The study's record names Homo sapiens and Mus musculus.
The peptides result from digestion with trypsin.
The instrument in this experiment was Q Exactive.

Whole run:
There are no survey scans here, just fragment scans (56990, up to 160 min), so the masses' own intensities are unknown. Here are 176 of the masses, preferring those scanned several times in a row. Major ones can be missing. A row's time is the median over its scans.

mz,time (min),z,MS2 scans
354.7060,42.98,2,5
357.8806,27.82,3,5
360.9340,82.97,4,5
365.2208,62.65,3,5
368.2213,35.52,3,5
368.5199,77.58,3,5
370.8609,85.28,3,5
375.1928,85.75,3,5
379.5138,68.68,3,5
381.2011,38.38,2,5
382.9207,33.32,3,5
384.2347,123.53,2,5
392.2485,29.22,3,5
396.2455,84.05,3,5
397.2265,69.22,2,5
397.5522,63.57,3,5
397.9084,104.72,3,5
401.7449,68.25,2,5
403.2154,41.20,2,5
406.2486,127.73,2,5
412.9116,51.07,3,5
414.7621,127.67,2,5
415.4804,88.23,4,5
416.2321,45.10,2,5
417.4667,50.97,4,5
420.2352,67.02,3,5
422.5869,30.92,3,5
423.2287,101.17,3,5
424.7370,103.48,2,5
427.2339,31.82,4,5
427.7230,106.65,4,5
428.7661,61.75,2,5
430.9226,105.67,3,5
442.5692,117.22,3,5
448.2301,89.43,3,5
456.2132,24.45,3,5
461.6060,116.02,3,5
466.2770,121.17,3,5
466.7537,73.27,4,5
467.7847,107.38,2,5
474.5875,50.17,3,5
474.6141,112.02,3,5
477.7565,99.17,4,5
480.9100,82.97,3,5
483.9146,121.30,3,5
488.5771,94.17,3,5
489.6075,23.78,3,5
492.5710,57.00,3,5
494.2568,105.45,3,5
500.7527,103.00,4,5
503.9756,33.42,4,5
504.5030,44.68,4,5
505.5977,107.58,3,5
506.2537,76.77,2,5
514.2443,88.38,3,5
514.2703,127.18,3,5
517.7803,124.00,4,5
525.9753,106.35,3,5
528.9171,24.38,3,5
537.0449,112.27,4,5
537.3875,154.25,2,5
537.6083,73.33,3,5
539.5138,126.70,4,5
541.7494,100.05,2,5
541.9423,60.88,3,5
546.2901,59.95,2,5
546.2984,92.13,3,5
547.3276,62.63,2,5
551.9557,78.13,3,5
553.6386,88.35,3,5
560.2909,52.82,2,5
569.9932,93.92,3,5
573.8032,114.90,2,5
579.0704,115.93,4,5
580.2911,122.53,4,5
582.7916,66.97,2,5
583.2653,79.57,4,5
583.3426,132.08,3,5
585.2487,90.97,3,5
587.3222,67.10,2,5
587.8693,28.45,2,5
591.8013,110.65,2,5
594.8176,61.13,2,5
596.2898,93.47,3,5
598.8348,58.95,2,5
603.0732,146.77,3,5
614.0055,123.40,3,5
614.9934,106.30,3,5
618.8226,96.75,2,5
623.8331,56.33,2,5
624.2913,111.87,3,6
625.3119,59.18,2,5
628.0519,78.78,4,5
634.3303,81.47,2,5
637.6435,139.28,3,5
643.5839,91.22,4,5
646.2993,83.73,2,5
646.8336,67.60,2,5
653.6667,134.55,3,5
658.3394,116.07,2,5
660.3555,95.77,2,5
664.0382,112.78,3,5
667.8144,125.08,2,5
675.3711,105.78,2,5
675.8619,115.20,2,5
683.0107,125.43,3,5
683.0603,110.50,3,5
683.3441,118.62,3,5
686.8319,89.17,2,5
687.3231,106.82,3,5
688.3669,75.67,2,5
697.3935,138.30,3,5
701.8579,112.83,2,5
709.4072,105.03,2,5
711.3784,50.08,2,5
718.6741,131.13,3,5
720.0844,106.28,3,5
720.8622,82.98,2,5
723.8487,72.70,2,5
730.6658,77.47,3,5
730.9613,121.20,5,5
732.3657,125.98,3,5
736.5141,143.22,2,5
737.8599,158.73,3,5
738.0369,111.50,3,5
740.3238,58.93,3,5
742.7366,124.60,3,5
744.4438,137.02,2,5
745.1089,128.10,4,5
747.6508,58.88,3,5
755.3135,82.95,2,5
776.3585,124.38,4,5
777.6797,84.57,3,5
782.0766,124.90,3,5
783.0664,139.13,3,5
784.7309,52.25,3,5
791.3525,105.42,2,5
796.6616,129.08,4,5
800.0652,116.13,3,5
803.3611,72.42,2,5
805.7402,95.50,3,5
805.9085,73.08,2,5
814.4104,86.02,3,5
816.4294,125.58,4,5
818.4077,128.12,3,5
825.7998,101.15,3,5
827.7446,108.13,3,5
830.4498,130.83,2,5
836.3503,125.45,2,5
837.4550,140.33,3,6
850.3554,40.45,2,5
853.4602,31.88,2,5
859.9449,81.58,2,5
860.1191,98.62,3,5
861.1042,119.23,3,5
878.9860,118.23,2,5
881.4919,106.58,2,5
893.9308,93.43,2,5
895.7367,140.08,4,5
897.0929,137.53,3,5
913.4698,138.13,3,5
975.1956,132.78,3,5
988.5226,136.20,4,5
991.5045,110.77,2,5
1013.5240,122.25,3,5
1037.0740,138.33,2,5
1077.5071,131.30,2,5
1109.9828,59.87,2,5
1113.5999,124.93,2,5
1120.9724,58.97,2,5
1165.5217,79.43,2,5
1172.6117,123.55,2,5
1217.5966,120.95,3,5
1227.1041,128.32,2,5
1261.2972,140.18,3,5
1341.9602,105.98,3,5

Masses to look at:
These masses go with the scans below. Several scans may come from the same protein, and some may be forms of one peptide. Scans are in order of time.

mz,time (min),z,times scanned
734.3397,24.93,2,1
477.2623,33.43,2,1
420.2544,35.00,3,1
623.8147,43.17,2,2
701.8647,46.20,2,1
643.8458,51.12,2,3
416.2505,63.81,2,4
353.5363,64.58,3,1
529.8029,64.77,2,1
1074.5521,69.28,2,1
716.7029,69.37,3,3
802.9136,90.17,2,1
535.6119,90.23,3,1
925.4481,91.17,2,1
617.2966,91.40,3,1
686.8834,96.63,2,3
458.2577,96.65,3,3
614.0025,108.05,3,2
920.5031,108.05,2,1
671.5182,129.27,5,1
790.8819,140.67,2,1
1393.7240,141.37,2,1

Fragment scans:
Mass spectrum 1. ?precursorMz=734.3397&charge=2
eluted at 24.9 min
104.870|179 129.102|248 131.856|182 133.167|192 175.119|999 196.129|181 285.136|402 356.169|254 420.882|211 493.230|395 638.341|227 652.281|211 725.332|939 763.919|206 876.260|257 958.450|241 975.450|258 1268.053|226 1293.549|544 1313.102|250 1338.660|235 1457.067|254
Peak annotations:
175.12 y1
975.45 y8
285.14 b2
356.17 b3
493.23 b4
1293.55 b11
652.28 y11-NH3++
725.33 prec-H2O++
Peptide call: FHAHPESSERDR, probability 90%
From: Myomegalin (PDE4DIP, Q5VU43)

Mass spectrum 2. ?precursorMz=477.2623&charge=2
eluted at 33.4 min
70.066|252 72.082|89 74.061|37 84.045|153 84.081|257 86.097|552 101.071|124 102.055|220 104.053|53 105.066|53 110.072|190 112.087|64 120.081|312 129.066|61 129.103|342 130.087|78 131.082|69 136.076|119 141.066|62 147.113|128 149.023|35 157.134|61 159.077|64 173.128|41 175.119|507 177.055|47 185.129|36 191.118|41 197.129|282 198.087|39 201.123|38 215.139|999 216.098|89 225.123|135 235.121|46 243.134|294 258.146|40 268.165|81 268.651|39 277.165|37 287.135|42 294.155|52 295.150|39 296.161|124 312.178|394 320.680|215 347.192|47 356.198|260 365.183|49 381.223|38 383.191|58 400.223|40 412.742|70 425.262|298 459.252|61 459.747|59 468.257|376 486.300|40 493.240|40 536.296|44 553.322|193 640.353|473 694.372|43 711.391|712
Peak annotations:
175.12 y1
312.18 y2
425.26 y3
553.32 y4
277.17 y4++
640.35 y5
320.68 y5++
711.39 y6
356.20 y6++
412.74 y7++
243.13 b2
295.15 y2-NH3
536.30 y4-NH3
268.65 y4-NH3++
347.19 y6-H2O++
225.12 b2-H2O
296.16 b3-H2O
383.19 b4-H2O
102.06 a1
215.14 a2
468.26 prec-H2O++
131.08 internal AS-CO
141.07 internal AS-H2O
157.13 internal LA-CO
159.08 internal AS
185.13 internal LA
198.09 internal SQ-H2O
216.10 internal SQ
287.14 internal ASQ
84.05 immonium E-H2O
86.10 immonium L/I
101.07 immonium Q
110.07 immonium H
112.09 immonium R-NH3
Peptide call: ELASQIHR, probability 99%
From: Probable ATP-dependent RNA helicase DDX52 (DDX52, Q9Y2R4)

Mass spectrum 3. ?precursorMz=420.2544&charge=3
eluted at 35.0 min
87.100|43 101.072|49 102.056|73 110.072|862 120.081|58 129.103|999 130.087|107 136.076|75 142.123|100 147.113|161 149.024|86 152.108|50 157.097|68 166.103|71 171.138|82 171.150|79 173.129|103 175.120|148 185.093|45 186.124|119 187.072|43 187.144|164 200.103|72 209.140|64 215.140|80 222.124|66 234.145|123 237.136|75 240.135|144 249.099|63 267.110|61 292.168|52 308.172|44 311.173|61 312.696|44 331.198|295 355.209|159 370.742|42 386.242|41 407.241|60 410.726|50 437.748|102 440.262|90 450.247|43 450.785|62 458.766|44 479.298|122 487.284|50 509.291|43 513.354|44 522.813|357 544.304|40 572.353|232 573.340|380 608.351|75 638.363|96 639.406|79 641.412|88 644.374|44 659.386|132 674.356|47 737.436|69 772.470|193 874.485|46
Peak annotations:
147.11 y1
659.39 y5
772.47 y6
450.79 y7++
479.30 y8++
522.81 y9++
573.34 y10++
215.14 b2
487.28 b5
129.10 y1-H2O
130.09 y1-NH3
187.14 a2
386.24 internal SGKL
102.06 immonium E
Peptide call: LTSGKLENLRK, probability 99%
From: Probable ATP-dependent RNA helicase DDX52 (DDX52, Q9Y2R4)

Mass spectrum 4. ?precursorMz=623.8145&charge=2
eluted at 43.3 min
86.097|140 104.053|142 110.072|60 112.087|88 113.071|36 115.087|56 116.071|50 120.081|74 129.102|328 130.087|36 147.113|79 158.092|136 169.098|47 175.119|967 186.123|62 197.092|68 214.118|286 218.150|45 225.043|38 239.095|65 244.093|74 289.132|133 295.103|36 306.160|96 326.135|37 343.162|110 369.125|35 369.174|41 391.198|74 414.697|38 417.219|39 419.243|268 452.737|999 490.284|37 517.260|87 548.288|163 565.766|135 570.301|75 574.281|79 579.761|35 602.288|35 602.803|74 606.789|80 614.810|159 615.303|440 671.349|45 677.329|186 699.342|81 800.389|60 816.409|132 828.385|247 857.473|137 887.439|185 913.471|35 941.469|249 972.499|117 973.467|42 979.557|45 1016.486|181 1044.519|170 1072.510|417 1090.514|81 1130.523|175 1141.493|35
Peak annotations:
175.12 y1
306.16 y2
419.24 y3
548.29 y4
677.33 y5
417.22 y6++
452.74 y7++
517.26 y8++
574.28 y9++
214.12 b2
343.16 b3
570.30 b5
699.34 b6
828.39 b7
414.70 b7++
941.47 b8
1072.51 b9
158.09 y1-NH3
289.13 y2-NH3
816.41 y6-NH3
887.44 y7-NH3
1016.49 y8-NH3
1130.52 y9-NH3
565.77 y9-NH3++
197.09 b2-NH3
326.14 b3-NH3
186.12 a2
671.35 a6
800.39 a7
913.47 a8
1044.52 a9
614.81 prec-H2O++
615.30 prec-NH3++
244.09 internal NE
86.10 immonium L/I
104.05 immonium M
112.09 immonium R-NH3
Peptide call: VNEAREELMR, probability 99%
From: ADP-ribosylation factor 1 (ARF1, P84077) (or a close relative)

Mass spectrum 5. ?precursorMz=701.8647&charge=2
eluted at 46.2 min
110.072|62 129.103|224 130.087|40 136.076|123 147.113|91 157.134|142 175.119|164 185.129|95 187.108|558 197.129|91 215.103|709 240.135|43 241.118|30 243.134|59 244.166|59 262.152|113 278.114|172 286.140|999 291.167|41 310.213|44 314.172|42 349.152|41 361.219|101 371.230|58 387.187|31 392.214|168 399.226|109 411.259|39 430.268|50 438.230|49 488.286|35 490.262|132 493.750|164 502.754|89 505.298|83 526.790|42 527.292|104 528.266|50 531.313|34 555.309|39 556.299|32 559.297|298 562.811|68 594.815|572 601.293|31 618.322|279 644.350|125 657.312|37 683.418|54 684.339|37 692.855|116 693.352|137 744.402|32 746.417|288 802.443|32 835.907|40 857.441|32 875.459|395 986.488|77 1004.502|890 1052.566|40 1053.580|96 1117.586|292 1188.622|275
Peak annotations:
175.12 y1
262.15 y2
361.22 y3
490.26 y4
618.32 y5
746.42 y6
875.46 y7
438.23 y7++
1004.50 y8
502.75 y8++
1117.59 y9
559.30 y9++
1188.62 y10
594.82 y10++
644.35 y11++
215.10 b2
286.14 b3
399.23 b4
528.27 b5
657.31 b6
601.29 y5-NH3
857.44 y7-H2O
986.49 y8-H2O
493.75 y8-H2O++
187.11 a2
371.23 a4
692.86 prec-H2O++
693.35 prec-NH3++
157.13 internal AI-CO
185.13 internal AI
243.13 internal IE
314.17 internal AIE
387.19 internal EEK
Peptide call: DVAIEEKQEVSR, probability 99%
From: Sperm-associated antigen 5 (SPAG5, Q96R06)

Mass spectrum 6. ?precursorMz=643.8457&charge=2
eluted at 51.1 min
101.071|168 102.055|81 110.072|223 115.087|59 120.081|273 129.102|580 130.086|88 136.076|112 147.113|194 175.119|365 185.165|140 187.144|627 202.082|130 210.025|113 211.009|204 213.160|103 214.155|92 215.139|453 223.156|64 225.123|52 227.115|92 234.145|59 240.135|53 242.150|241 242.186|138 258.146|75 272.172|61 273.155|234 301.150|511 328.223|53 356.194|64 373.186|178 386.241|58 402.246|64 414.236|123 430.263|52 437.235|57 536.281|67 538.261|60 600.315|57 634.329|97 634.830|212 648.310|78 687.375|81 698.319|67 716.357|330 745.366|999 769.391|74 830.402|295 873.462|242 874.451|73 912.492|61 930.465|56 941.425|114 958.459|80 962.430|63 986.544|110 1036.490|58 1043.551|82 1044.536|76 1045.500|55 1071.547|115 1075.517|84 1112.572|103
Peak annotations:
175.12 y1
687.38 y6
930.47 y8
1043.55 y9
600.32 b5
912.49 b8
1112.57 b10
227.12 b2-NH3
101.07 immonium Q
102.06 immonium E
Peptide call: SRLNEALQAER, probability 85% / SGGVIKPPAMSSR, probability 5%
Another sequence also explains some of the peaks.
From: Myomegalin (PDE4DIP, Q5VU43)

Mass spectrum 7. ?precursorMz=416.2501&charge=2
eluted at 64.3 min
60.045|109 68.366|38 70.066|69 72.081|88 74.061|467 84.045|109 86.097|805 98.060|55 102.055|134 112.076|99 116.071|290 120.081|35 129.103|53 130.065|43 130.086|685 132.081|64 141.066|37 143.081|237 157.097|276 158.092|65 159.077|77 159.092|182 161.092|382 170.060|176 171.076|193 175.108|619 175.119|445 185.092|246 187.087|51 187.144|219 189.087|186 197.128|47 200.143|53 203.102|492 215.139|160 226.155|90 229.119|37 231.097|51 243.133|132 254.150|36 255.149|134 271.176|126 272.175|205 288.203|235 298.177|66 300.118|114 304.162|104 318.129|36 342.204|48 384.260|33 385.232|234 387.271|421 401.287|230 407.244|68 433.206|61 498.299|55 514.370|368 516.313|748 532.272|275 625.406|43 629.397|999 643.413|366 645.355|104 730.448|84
Peak annotations:
175.12 y1
288.20 y2
387.27 y3
516.31 y4
629.40 y5
730.45 y6
203.10 b2
158.09 y1-NH3
271.18 y2-NH3
498.30 y4-H2O
185.09 b2-H2O
298.18 b3-H2O
74.06 a1
175.11 a2
407.24 prec-H2O++
187.14 internal TL-CO
197.13 internal TL-H2O
215.14 internal TL
229.12 internal EV
243.13 internal LE
342.20 internal LEV
72.08 immonium V
84.05 immonium E-H2O
86.10 immonium L/I
102.06 immonium E
Peptide call: TTLEVLR, probability 99%
From: Sperm-associated antigen 5 (SPAG5, Q96R06)

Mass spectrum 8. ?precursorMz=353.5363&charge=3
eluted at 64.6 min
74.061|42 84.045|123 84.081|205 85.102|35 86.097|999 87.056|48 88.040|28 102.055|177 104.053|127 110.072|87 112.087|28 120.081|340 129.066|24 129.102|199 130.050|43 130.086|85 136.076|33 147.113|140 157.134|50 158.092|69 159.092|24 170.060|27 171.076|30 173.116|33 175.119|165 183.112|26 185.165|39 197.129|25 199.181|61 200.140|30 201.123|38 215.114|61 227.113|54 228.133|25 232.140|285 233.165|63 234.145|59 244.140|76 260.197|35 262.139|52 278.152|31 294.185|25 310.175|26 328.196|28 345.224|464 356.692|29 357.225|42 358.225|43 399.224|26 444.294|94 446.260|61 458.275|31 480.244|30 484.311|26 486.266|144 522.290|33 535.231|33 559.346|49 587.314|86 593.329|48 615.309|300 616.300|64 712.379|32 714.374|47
Peak annotations:
175.12 y1
232.14 y2
345.22 y3
173.12 y3++
444.29 y4
244.14 b2
357.23 b3
486.27 b4
615.31 b5
714.37 b6
158.09 y1-NH3
215.11 y2-NH3
328.20 y3-NH3
227.11 b2-NH3
458.28 a4
587.31 a5
399.22 internal EVLG
84.05 immonium E-H2O
86.10 immonium L/I
102.06 immonium E
112.09 immonium R-NH3
Peptide call: SRLEEVLGR, probability 99%
From: Myomegalin (PDE4DIP, Q5VU43)

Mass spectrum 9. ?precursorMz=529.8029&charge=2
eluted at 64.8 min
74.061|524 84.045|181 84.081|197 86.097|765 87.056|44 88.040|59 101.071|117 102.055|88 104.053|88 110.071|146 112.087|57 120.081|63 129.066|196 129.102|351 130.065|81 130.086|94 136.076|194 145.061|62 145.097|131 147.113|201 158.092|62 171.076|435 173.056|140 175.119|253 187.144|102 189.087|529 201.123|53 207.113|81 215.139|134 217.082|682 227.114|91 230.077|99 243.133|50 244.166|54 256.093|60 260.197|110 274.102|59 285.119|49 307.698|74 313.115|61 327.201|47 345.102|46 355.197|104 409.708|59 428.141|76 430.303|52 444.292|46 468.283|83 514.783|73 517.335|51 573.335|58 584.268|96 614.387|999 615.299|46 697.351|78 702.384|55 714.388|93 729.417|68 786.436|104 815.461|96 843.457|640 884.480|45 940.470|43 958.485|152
The same neutral mass as scan 8, at another charge and at about the same time. The peaks in common include scan 8's b6, y1 and y4.
Peak annotations:
175.12 y1
444.29 y4
573.34 y5
702.38 y6
815.46 y7
714.39 b6
884.48 b8
158.09 y1-NH3
227.11 b2-NH3
697.35 b6-NH3
84.05 immonium E-H2O
86.10 immonium L/I
102.06 immonium E
112.09 immonium R-NH3
Peptide call: SRLEEVLGR, probability 99%
From: Myomegalin (PDE4DIP, Q5VU43)
Probable co-eluting peptide: TDGGDPSGLLK [z=2] - y1 147.11, b2 217.08, y2 260.20, b3 274.10, y4 430.30, y5 517.34, y6 614.39, y7 729.42, y8 786.44, y9 843.46, y10 958.49

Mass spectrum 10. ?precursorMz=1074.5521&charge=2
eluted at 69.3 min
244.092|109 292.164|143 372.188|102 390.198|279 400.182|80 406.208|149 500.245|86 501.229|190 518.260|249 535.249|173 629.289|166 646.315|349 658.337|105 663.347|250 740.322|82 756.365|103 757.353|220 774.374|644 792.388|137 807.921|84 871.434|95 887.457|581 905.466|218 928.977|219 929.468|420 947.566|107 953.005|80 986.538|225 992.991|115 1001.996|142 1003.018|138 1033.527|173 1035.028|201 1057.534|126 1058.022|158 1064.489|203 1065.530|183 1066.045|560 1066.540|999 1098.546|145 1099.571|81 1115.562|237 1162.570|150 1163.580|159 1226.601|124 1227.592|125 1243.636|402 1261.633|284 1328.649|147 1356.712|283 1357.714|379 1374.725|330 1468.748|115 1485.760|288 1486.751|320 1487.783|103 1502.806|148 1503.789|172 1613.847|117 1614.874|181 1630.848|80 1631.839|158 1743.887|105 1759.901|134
Peak annotations:
390.20 y3
518.26 y4
646.32 y5
774.37 y6
887.46 y7
986.54 y8
1115.56 y9
1243.64 y10
1356.71 y11
1485.76 y12
1613.85 y13
928.98 y15++
292.16 b2
406.21 b3
535.25 b4
663.35 b5
792.39 b6
905.47 b7
1033.53 b8
1162.57 b9
1261.63 b10
1374.73 b11
1502.81 b12
1630.85 b13
372.19 y3-H2O
500.25 y4-H2O
501.23 y4-NH3
629.29 y5-NH3
756.37 y6-H2O
757.35 y6-NH3
1098.55 y9-NH3
1226.60 y10-NH3
1468.75 y12-NH3
1357.71 b11-NH3
871.43 b14-NH3++
992.99 b16-NH3++
1065.53 prec-H2O++
1066.05 prec-NH3++
244.09 internal NE
1066.54 prec-NH3++ 13C
1163.58 b9 13C
1486.75 y12 13C
Peptide call: YKNEKELQEVIQQQNEK, probability 99%
From: Sperm-associated antigen 5 (SPAG5, Q96R06)

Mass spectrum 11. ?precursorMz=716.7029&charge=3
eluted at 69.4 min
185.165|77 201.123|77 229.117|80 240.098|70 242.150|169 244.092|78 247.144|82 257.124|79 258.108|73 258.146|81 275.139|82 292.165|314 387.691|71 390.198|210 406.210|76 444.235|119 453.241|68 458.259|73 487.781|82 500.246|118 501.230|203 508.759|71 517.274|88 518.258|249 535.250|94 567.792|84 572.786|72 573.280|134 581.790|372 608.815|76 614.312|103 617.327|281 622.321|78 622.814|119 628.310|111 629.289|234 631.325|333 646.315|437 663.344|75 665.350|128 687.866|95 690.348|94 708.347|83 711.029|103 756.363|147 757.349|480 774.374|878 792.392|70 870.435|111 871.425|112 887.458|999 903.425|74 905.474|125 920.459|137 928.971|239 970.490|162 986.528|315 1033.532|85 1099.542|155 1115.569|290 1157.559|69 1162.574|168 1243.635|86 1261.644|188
Same neutral mass as scan 10, at another charge and at about the same time. Shared peaks include that scan's y4, y5, y6, y7, y8, y9, y10 and y15++.
Peak annotations:
390.20 y3
518.26 y4
646.32 y5
774.37 y6
387.69 y6++
887.46 y7
444.24 y7++
986.53 y8
1115.57 y9
1243.64 y10
622.32 y10++
928.97 y15++
292.17 b2
406.21 b3
535.25 b4
663.34 b5
792.39 b6
905.47 b7
453.24 b7++
1033.53 b8
517.27 b8++
1162.57 b9
581.79 b9++
1261.64 b10
631.33 b10++
687.87 b11++
258.15 y2-H2O
500.25 y4-H2O
501.23 y4-NH3
628.31 y5-H2O
629.29 y5-NH3
756.36 y6-H2O
757.35 y6-NH3
870.44 y7-NH3
920.46 y15-NH3++
275.14 b2-NH3
508.76 b8-NH3++
572.79 b9-H2O++
573.28 b9-NH3++
622.81 b10-NH3++
711.03 prec-NH3+++
201.12 internal EV-CO
229.12 internal EV
240.10 internal QE-H2O
242.15 internal LQ
244.09 internal NE
257.12 internal QQ
258.11 internal QE
Peptide call: YKNEKELQEVIQQQNEK, probability 99%
From: Sperm-associated antigen 5 (SPAG5, Q96R06)

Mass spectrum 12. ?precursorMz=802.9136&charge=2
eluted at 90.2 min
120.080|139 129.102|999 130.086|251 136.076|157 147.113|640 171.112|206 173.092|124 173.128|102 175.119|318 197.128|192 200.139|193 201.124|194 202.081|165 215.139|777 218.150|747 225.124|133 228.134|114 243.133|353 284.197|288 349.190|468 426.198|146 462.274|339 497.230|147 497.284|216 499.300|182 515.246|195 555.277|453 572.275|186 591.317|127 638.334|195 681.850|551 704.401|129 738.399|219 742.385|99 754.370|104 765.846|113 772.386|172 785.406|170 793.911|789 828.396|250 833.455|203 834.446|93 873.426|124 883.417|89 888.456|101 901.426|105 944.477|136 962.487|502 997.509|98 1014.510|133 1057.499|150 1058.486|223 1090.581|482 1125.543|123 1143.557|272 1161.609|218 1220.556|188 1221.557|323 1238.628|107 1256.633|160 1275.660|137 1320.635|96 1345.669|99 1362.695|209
Peak annotations:
147.11 y1
218.15 y2
349.19 y3
462.27 y4
591.32 y5
704.40 y6
962.49 y8
1090.58 y9
1161.61 y10
1275.66 y11
638.33 y11++
1362.70 y12
681.85 y12++
738.40 y13++
243.13 b2
515.25 b5
772.39 b7
901.43 b8
1014.51 b9
1143.56 b10
572.28 b10++
1256.63 b11
129.10 y1-H2O
130.09 y1-NH3
200.14 y2-H2O
201.12 y2-NH3
944.48 y8-H2O
1345.67 y12-NH3
225.12 b2-H2O
426.20 b4-H2O
497.23 b5-H2O
754.37 b7-H2O
883.42 b8-H2O
1125.54 b10-H2O
1238.63 b11-H2O
215.14 a2
873.43 a8
793.91 prec-H2O++
202.08 internal SN
Peptide call: ELSNAKEELELMAK, probability 99%
From: Myomegalin (PDE4DIP, Q5VU43)

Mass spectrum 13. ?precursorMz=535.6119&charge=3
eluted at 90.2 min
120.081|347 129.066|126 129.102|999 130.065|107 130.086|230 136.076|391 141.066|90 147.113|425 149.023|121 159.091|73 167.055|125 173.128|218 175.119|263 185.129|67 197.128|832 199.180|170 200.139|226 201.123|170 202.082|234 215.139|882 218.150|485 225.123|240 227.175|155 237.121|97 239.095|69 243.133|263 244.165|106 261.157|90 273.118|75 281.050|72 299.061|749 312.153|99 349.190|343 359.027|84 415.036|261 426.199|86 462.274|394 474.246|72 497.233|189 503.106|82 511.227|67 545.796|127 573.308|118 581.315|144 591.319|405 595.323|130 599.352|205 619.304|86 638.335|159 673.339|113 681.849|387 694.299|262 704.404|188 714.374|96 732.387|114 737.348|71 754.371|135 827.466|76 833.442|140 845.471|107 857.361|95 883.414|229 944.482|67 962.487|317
The same neutral mass as scan 12, at another charge and at about the same time. Recurring here: that scan's y2, y3, y4, y5, y6, y8, y11++ and y12++.
Peak annotations:
147.11 y1
218.15 y2
349.19 y3
462.27 y4
591.32 y5
704.40 y6
833.44 y7
962.49 y8
545.80 y9++
581.32 y10++
638.34 y11++
681.85 y12++
243.13 b2
129.10 y1-H2O
130.09 y1-NH3
200.14 y2-H2O
201.12 y2-NH3
573.31 y5-H2O
944.48 y8-H2O
673.34 y12-NH3++
225.12 b2-H2O
312.15 b3-H2O
426.20 b4-H2O
497.23 b5-H2O
754.37 b7-H2O
883.41 b8-H2O
215.14 a2
202.08 internal SN
273.12 internal SNA
Peptide call: ELSNAKEELELMAK, probability 99%
From: Myomegalin (PDE4DIP, Q5VU43)

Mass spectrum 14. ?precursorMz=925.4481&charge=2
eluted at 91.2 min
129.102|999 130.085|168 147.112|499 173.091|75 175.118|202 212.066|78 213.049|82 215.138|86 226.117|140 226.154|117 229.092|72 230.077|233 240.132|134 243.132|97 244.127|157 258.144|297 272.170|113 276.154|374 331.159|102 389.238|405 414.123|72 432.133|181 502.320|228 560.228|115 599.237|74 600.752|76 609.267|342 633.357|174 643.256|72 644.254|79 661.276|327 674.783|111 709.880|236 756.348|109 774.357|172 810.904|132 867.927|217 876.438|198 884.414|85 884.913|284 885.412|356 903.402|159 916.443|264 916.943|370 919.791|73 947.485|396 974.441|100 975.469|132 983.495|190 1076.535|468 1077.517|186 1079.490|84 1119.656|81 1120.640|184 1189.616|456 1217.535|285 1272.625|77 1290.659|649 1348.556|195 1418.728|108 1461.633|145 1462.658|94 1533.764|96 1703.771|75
Peak annotations:
147.11 y1
276.15 y2
389.24 y3
502.32 y4
633.36 y5
876.44 y7
947.49 y8
1076.54 y9
1189.62 y10
1290.66 y11
1418.73 y12
709.88 y12++
1533.76 y13
810.90 y14++
867.93 y15++
230.08 b2
432.13 b4
560.23 b5
661.28 b6
774.36 b7
903.40 b8
974.44 b9
1217.54 b11
609.27 b11++
1348.56 b12
674.78 b12++
1461.63 b13
1703.77 b15
129.10 y1-H2O
130.09 y1-NH3
258.14 y2-H2O
1272.63 y11-H2O
212.07 b2-H2O
213.05 b2-NH3
414.12 b4-H2O
643.26 b6-H2O
644.25 b6-NH3
756.35 b7-H2O
600.75 b11-NH3++
916.44 prec-H2O++
916.94 prec-NH3++
215.14 internal TL
243.13 internal LE
244.13 internal DK
331.16 internal SDK
Peptide call: DNSDKTLEANEMLLEK, probability 99%
From: Myomegalin (PDE4DIP, Q5VU43)

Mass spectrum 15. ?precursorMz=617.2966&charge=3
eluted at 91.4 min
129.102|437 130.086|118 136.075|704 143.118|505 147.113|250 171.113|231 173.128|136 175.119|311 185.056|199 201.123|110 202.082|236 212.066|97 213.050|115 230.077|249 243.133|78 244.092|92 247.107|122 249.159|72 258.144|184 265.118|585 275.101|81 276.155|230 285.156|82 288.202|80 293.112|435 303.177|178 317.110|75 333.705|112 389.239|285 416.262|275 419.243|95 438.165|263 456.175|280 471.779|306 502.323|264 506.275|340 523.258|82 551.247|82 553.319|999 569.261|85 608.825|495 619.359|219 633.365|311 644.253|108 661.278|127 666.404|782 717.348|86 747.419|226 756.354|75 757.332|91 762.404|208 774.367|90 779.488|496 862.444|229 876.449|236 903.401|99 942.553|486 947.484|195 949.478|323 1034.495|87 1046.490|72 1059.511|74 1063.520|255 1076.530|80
The same neutral mass as scan 14, at another charge and at about the same time. The peaks in common include that scan's y1, y2, y3, y4, y5, y7, y8 and y9.
Peak annotations:
147.11 y1
276.16 y2
389.24 y3
502.32 y4
633.37 y5
762.40 y6
876.45 y7
947.48 y8
1076.53 y9
230.08 b2
317.11 b3
661.28 b6
774.37 b7
903.40 b8
129.10 y1-H2O
130.09 y1-NH3
258.14 y2-H2O
1059.51 y9-NH3
212.07 b2-H2O
213.05 b2-NH3
644.25 b6-NH3
756.35 b7-H2O
757.33 b7-NH3
202.08 a2
Peptide call: DNSDKTLEANEMLLEK, probability 90%
From: Myomegalin (PDE4DIP, Q5VU43)
Probable co-eluting peptide: EYYLLHLQR [z=2] - y1 175.12, b2 293.11, y2 303.18, y3 416.26, b3 456.18, y4 553.32, b4 569.26, y5 666.40, y6 779.49, y7 942.55

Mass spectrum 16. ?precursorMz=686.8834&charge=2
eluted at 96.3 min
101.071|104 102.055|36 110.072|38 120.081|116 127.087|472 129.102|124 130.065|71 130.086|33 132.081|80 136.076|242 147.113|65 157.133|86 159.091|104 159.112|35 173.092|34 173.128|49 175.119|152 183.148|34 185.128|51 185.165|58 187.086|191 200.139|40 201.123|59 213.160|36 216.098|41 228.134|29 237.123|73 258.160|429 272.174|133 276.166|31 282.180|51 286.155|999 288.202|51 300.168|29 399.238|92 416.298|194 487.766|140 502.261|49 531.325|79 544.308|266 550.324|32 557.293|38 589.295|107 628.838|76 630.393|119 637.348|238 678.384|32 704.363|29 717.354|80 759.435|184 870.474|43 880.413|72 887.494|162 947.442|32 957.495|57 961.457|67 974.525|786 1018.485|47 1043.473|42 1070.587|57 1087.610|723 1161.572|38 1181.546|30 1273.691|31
Peak annotations:
175.12 y1
288.20 y2
416.30 y3
531.33 y4
630.39 y5
759.44 y6
887.49 y7
974.53 y8
487.77 y8++
1087.61 y9
544.31 y9++
1273.69 y10
637.35 y10++
286.16 b2
399.24 b3
870.47 y7-NH3
957.50 y8-NH3
1070.59 y9-NH3
628.84 y10-NH3++
258.16 a2
173.13 internal LS-CO
201.12 internal LS
216.10 internal SQ
101.07 immonium Q
102.06 immonium E
159.09 immonium W
Peptide call: VWLSQEVDKLR, probability 99%
From: Sperm-associated antigen 5 (SPAG5, Q96R06)
Probable co-eluting peptide: KAEDLFQDAYYQSPETR [z=3] - b2 200.14, y2 276.17, y4 502.26, b5 557.29, y5 589.30, b6 704.36, y6 717.35, y7 880.41, b8 947.44, b9 1018.49, y8 1043.47, b10 1181.55

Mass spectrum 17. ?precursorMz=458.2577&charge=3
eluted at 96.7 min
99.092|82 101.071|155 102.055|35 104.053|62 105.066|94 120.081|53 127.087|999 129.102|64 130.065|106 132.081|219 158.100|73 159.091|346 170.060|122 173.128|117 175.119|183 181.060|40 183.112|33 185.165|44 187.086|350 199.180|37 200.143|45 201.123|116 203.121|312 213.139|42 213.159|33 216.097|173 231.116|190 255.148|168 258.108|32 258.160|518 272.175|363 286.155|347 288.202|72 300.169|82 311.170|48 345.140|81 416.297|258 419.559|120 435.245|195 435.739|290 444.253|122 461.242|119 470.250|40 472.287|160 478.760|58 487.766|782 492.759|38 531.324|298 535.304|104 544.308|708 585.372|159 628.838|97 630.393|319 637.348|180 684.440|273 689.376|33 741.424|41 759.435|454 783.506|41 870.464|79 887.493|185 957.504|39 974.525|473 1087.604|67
The same neutral mass as scan 16, in a different charge state and at about the same time. Shared peaks include scan 16's y5, y6, y7, y8, y8++, y9, y9++ and y10++.
Peak annotations:
175.12 y1
288.20 y2
416.30 y3
531.32 y4
630.39 y5
759.44 y6
887.49 y7
444.25 y7++
974.53 y8
487.77 y8++
1087.60 y9
544.31 y9++
637.35 y10++
286.16 b2
741.42 y6-H2O
870.46 y7-NH3
435.25 y7-H2O++
435.74 y7-NH3++
957.50 y8-NH3
478.76 y8-H2O++
535.30 y9-H2O++
628.84 y10-NH3++
258.16 a2
173.13 internal LS-CO
183.11 internal LS-H2O
201.12 internal LS
216.10 internal SQ
258.11 internal QE
272.18 internal WL-CO
300.17 internal WL
345.14 internal SQE
101.07 immonium Q
102.06 immonium E
159.09 immonium W
Peptide call: VWLSQEVDKLR, probability 99%
From: Sperm-associated antigen 5 (SPAG5, Q96R06)

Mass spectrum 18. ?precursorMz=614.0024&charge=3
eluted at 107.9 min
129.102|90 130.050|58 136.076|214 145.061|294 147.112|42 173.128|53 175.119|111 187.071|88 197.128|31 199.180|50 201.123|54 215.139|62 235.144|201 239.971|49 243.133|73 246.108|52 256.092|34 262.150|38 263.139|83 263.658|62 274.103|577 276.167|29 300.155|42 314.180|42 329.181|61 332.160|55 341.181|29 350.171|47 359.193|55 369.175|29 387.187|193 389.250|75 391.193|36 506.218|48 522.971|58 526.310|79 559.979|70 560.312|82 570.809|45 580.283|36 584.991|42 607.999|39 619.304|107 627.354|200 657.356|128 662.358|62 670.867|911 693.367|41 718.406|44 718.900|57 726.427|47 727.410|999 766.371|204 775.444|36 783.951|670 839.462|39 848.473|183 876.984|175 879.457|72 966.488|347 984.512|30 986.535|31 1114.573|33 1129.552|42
Peak annotations:
175.12 y1
276.17 y2
389.25 y3
526.31 y4
263.66 y4++
627.35 y5
314.18 y5++
726.43 y6
984.51 y8
570.81 y9++
670.87 y11++
727.41 y12++
783.95 y13++
522.97 y13+++
848.47 y14++
876.98 y15++
584.99 y15+++
145.06 b2
274.10 b3
387.19 b4
1114.57 b10
662.36 y11-NH3++
718.41 y12-H2O++
718.90 y12-NH3++
775.44 y13-NH3++
256.09 b3-H2O
369.18 b4-H2O
839.46 b8-NH3
246.11 a3
359.19 a4
608.00 prec-H2O+++
173.13 internal IS-CO
187.07 internal GE
197.13 internal LT-H2O
201.12 internal IS
215.14 internal LT
243.13 internal EL
300.16 internal GEL
Peptide call: SGELISLREEVTHLTR, probability 99%
From: Sperm-associated antigen 5 (SPAG5, Q96R06)

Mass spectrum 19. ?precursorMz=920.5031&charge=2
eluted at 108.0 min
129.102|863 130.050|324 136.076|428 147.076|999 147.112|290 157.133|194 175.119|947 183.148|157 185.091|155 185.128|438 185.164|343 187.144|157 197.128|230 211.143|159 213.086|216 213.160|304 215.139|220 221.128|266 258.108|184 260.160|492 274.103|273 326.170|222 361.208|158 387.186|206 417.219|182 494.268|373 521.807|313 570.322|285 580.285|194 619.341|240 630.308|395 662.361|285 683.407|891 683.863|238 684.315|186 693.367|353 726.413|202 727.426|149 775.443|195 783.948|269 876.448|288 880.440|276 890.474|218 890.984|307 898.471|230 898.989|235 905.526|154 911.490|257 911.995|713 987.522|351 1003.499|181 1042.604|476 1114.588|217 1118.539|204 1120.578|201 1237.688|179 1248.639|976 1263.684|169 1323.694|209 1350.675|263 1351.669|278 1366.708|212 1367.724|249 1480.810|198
The same neutral mass as scan 18, at another charge and at about the same time. Recurring here: scan 18's b3, b4, y1 and y13++.
Peak annotations:
175.12 y1
783.95 y13++
274.10 b3
387.19 b4
1323.69 y11-NH3
662.36 y11-NH3++
775.44 y13-NH3++
911.49 prec-H2O++
Peptide call: SGELISLREEVTHLTR, probability 90%
From: Sperm-associated antigen 5 (SPAG5, Q96R06)
Probable co-eluting peptide: LASAFTEEQAVLYNQR [z=2] - b2 185.13, y3 417.22, y4 580.29, y5 693.37, y9 1120.58

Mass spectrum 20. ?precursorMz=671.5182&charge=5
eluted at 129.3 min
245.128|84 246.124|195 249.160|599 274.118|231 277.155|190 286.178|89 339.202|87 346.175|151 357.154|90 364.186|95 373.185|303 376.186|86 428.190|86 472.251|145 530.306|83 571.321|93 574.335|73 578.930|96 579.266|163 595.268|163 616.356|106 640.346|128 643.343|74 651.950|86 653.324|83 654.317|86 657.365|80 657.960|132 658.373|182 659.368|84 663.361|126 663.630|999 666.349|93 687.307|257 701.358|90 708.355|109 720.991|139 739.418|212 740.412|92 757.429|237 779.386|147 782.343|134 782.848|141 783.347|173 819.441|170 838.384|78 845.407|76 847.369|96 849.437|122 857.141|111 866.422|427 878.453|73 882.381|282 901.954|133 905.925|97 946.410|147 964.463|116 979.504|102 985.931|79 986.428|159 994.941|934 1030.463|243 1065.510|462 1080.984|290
Peak annotations: -
Peptide call: not identified

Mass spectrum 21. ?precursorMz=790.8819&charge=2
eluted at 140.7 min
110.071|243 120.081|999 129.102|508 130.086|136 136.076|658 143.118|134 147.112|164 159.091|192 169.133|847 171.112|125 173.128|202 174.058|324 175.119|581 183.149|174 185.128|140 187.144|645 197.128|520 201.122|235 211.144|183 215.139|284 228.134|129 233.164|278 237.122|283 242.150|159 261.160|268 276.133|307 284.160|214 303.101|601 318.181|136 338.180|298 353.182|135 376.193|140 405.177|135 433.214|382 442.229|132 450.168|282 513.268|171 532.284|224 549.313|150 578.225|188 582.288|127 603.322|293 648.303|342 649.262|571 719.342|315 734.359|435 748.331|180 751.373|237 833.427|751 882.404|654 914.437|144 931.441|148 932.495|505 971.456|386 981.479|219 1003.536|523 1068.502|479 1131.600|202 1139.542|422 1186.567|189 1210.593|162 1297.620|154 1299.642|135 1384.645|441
Peak annotations:
175.12 y1
376.19 y4
433.21 y5
532.28 y6
603.32 y7
734.36 y8
833.43 y9
932.50 y10
1003.54 y11
1131.60 y12
174.06 b1
303.10 b2
450.17 b3
578.23 b4
649.26 b5
748.33 b6
228.13 internal AVG
405.18 internal EFQ
120.08 immonium F
Peptide call: (ac)-MEFQAVVMAVGGGSR, probability 99%
From: Translation initiation factor eIF2B subunit gamma (EIF2B3, Q9NR50)
Probable co-eluting peptide: FLVLDEADGLLSQGYSDFINR [z=3] - b2 261.16, y4 549.31, y6 751.37, y7 914.44, y8 971.46

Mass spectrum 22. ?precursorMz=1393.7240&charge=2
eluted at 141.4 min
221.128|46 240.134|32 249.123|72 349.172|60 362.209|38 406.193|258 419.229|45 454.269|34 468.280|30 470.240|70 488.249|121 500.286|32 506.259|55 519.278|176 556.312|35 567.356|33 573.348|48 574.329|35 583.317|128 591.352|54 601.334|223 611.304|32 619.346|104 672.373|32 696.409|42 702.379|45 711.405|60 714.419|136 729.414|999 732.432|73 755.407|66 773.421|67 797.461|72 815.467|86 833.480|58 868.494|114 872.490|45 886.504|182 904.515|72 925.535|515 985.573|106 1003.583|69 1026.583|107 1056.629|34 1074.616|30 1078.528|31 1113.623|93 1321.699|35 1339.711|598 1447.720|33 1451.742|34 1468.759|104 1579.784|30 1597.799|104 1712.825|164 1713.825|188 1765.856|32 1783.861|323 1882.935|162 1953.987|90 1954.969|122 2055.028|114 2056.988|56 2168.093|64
Peak annotations:
349.17 y3
406.19 y4
519.28 y5
729.41 y7
925.54 y9
1026.58 y10
1113.62 y11
1339.71 y13
1468.76 y14
1597.80 y15
1712.83 y16
1783.86 y17
1882.94 y18
2055.03 y20
2168.09 y21
249.12 b2
362.21 b3
419.23 b4
506.26 b5
619.35 b6
732.43 b7
833.48 b8
904.52 b9
1003.58 b10
1074.62 b11
1447.72 b14
711.41 y7-H2O
1321.70 y13-H2O
1579.78 y15-H2O
1765.86 y17-H2O
488.25 b5-H2O
601.33 b6-H2O
714.42 b7-H2O
815.47 b8-H2O
886.50 b9-H2O
985.57 b10-H2O
221.13 a2
591.35 a6
468.28 internal PLLGS
611.30 internal PESTPV
1713.83 y16 13C
Peptide call: TFLGSILTAVADEEPESTPVPLLGSDK, probability 99%
From: Sperm-associated antigen 5 (SPAG5, Q96R06)

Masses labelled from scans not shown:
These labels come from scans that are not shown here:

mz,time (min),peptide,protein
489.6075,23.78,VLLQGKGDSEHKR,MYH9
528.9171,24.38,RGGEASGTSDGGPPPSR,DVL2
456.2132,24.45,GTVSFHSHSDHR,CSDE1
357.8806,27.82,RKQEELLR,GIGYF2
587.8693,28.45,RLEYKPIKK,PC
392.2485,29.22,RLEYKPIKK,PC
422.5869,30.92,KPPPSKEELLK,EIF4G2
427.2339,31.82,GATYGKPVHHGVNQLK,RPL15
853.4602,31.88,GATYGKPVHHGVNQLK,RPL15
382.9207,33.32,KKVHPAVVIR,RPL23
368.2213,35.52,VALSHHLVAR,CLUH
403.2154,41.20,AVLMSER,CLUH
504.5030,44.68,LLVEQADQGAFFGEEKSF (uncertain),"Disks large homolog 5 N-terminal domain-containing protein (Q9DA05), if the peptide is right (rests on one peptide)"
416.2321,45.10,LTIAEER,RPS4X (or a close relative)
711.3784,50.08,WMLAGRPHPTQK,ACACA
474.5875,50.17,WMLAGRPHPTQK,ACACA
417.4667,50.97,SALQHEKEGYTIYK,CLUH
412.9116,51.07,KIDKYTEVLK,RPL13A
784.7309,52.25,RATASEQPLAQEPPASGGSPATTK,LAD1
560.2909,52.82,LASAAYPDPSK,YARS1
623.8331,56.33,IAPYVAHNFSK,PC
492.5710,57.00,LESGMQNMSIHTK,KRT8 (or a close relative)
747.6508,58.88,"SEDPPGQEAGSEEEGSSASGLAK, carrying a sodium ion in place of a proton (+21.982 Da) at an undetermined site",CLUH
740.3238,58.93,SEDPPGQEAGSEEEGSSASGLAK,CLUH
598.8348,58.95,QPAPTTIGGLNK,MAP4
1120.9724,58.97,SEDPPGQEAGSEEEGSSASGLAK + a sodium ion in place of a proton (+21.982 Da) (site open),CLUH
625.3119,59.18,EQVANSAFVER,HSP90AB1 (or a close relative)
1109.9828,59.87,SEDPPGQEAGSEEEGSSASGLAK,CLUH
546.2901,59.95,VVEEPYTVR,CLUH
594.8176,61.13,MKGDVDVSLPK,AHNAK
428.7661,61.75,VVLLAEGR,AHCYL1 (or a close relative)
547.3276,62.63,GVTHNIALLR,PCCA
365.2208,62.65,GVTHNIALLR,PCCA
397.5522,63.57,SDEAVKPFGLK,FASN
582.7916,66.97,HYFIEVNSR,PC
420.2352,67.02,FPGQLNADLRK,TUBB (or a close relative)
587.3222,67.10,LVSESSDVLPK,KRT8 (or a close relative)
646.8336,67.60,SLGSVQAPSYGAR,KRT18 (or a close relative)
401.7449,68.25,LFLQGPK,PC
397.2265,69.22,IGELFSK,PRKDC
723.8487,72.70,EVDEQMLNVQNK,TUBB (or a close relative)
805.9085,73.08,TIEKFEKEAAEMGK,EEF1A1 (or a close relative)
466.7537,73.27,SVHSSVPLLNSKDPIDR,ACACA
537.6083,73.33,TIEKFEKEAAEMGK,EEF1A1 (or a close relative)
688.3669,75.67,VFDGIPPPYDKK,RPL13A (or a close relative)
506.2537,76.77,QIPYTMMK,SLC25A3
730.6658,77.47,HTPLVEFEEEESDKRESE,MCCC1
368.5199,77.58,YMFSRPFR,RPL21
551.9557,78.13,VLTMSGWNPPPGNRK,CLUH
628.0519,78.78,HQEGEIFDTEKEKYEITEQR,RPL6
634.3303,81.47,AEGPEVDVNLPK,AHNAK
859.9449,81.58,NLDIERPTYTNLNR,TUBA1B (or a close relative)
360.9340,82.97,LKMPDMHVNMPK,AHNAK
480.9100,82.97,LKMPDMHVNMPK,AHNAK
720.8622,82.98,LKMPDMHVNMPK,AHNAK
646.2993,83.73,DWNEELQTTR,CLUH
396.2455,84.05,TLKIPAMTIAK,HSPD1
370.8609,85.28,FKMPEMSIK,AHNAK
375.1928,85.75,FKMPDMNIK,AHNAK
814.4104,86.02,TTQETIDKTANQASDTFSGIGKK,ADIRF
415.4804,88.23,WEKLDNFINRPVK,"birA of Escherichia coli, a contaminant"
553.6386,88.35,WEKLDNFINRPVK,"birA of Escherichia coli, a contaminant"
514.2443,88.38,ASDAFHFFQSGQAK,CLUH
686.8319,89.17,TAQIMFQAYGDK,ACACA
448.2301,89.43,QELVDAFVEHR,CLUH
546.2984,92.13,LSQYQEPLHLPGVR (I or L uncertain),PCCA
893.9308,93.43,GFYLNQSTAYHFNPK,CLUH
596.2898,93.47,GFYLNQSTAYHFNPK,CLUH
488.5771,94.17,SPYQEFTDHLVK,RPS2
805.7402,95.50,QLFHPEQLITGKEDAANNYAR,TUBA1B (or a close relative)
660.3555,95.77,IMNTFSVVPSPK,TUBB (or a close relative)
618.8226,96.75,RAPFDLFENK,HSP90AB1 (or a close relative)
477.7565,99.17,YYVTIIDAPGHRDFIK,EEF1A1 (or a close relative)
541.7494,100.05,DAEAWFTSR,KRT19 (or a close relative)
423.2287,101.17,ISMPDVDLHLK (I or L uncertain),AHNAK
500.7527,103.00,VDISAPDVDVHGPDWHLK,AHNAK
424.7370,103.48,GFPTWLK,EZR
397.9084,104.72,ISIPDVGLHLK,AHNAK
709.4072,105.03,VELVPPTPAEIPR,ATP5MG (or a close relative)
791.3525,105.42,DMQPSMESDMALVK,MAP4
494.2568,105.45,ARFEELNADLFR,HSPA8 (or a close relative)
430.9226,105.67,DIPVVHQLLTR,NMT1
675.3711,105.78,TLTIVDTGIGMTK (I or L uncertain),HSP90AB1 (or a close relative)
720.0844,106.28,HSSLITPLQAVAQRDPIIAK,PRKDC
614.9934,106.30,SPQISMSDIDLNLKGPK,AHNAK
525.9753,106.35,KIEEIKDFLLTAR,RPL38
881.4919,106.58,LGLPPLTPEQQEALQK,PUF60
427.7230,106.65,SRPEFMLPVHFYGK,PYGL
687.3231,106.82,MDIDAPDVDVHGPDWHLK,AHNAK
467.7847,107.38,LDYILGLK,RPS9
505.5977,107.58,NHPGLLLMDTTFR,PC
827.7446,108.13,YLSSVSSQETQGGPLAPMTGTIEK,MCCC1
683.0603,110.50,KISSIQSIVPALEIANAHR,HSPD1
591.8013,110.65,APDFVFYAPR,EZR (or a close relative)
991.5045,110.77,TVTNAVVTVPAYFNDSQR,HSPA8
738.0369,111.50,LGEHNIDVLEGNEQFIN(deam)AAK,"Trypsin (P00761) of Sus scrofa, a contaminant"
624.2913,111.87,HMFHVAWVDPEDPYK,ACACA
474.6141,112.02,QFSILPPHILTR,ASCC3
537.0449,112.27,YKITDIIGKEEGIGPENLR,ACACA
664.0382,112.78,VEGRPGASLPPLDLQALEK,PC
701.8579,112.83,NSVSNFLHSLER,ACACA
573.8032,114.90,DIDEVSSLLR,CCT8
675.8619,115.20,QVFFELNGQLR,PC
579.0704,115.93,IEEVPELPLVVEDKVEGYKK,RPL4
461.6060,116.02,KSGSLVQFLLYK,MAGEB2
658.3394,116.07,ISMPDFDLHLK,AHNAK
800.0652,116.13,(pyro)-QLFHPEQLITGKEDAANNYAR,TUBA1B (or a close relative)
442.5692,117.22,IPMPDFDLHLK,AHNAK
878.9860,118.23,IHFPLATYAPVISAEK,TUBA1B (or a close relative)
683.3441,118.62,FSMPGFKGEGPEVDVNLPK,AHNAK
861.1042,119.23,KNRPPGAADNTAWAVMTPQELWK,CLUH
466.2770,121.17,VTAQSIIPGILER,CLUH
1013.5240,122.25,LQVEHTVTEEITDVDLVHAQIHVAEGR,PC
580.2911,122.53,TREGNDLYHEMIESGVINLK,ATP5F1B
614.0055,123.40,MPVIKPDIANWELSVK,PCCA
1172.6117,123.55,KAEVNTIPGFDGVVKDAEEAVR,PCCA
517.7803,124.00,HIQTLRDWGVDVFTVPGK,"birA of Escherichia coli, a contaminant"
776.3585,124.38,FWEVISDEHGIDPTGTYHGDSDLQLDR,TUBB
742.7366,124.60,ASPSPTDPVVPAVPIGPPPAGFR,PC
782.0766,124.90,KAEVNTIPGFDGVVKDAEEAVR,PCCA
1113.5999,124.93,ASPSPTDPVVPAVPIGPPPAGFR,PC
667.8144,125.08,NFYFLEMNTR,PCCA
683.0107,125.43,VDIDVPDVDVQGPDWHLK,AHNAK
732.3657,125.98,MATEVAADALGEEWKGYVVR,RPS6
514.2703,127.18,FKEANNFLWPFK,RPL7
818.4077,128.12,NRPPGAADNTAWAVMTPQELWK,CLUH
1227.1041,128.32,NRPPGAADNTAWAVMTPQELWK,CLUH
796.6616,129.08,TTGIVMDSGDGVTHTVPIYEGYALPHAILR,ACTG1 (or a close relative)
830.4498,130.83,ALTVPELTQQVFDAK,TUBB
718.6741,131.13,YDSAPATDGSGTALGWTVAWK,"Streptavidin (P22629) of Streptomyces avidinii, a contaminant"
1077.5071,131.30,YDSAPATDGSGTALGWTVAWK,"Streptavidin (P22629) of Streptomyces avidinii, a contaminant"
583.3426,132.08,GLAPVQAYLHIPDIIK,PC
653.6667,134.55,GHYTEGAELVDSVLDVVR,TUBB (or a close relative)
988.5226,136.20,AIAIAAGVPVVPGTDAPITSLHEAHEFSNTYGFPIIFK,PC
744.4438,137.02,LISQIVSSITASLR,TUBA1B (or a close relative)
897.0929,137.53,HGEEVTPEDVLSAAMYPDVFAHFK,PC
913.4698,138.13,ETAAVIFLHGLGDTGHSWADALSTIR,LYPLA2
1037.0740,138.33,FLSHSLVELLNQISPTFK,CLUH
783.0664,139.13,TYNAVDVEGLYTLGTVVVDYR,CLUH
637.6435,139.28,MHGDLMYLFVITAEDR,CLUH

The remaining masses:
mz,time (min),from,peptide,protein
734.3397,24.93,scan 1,FHAHPESSERDR,PDE4DIP
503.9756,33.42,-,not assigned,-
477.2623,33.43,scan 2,ELASQIHR,DDX52
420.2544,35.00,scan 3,LTSGKLENLRK,DDX52
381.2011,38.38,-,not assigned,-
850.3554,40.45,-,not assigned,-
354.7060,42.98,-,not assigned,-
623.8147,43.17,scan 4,VNEAREELMR,ARF1 (or a close relative)
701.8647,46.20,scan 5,DVAIEEKQEVSR,SPAG5
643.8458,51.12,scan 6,SRLNEALQAER,PDE4DIP
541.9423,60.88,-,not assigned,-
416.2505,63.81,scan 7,TTLEVLR,SPAG5
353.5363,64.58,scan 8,SRLEEVLGR,PDE4DIP
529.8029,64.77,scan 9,SRLEEVLGR,PDE4DIP
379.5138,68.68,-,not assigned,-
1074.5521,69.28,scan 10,YKNEKELQEVIQQQNEK,SPAG5
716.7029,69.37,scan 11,YKNEKELQEVIQQQNEK,SPAG5
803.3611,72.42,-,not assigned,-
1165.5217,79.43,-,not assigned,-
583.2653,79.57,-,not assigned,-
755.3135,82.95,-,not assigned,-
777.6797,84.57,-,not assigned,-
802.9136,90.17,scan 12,ELSNAKEELELMAK,PDE4DIP
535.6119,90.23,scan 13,ELSNAKEELELMAK,PDE4DIP
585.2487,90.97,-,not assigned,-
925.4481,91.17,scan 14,DNSDKTLEANEMLLEK,PDE4DIP
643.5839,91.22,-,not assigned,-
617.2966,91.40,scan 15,DNSDKTLEANEMLLEK,PDE4DIP
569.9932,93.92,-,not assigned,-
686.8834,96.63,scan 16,VWLSQEVDKLR,SPAG5
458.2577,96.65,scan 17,VWLSQEVDKLR,SPAG5
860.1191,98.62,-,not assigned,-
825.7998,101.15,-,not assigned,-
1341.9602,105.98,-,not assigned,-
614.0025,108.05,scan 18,SGELISLREEVTHLTR,SPAG5
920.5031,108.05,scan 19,SGELISLREEVTHLTR,SPAG5
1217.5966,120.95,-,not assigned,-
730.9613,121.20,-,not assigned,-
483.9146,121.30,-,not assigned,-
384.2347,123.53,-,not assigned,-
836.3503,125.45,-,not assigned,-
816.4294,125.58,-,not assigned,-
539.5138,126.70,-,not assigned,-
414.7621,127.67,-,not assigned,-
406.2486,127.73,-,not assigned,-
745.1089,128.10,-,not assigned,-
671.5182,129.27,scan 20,not assigned,-
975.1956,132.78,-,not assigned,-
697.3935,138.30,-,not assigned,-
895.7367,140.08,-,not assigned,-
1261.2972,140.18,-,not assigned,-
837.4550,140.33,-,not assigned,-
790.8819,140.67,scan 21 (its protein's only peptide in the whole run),(ac)-MEFQAVVMAVGGGSR,EIF2B3 (rests on one peptide)
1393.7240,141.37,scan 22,TFLGSILTAVADEEPESTPVPLLGSDK,SPAG5
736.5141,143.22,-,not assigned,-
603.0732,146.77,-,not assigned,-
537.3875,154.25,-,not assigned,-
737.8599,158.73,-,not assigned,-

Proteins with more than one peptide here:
- Scans 1, 6, 8, 9, 12, 13, 14 and 15: 5 peptides of Myomegalin (PDE4DIP, Q5VU43). These scans cover residues 461-476, 754-767, 871-881, 890-901 and 915-923 of its 2346 residues.
- Scans 2 and 3: 2 peptides of Probable ATP-dependent RNA helicase DDX52 (DDX52, Q9Y2R4). These scans cover residues 127-137 and 245-252 of its 599 residues.
- Scans 5, 7, 10, 11, 16, 17, 18, 19 and 22: 6 peptides of Sperm-associated antigen 5 (SPAG5, Q96R06). These scans cover residues 681-692, 826-832, 920-946, 1038-1054, 1062-1077 and 1113-1123 of its 1193 residues.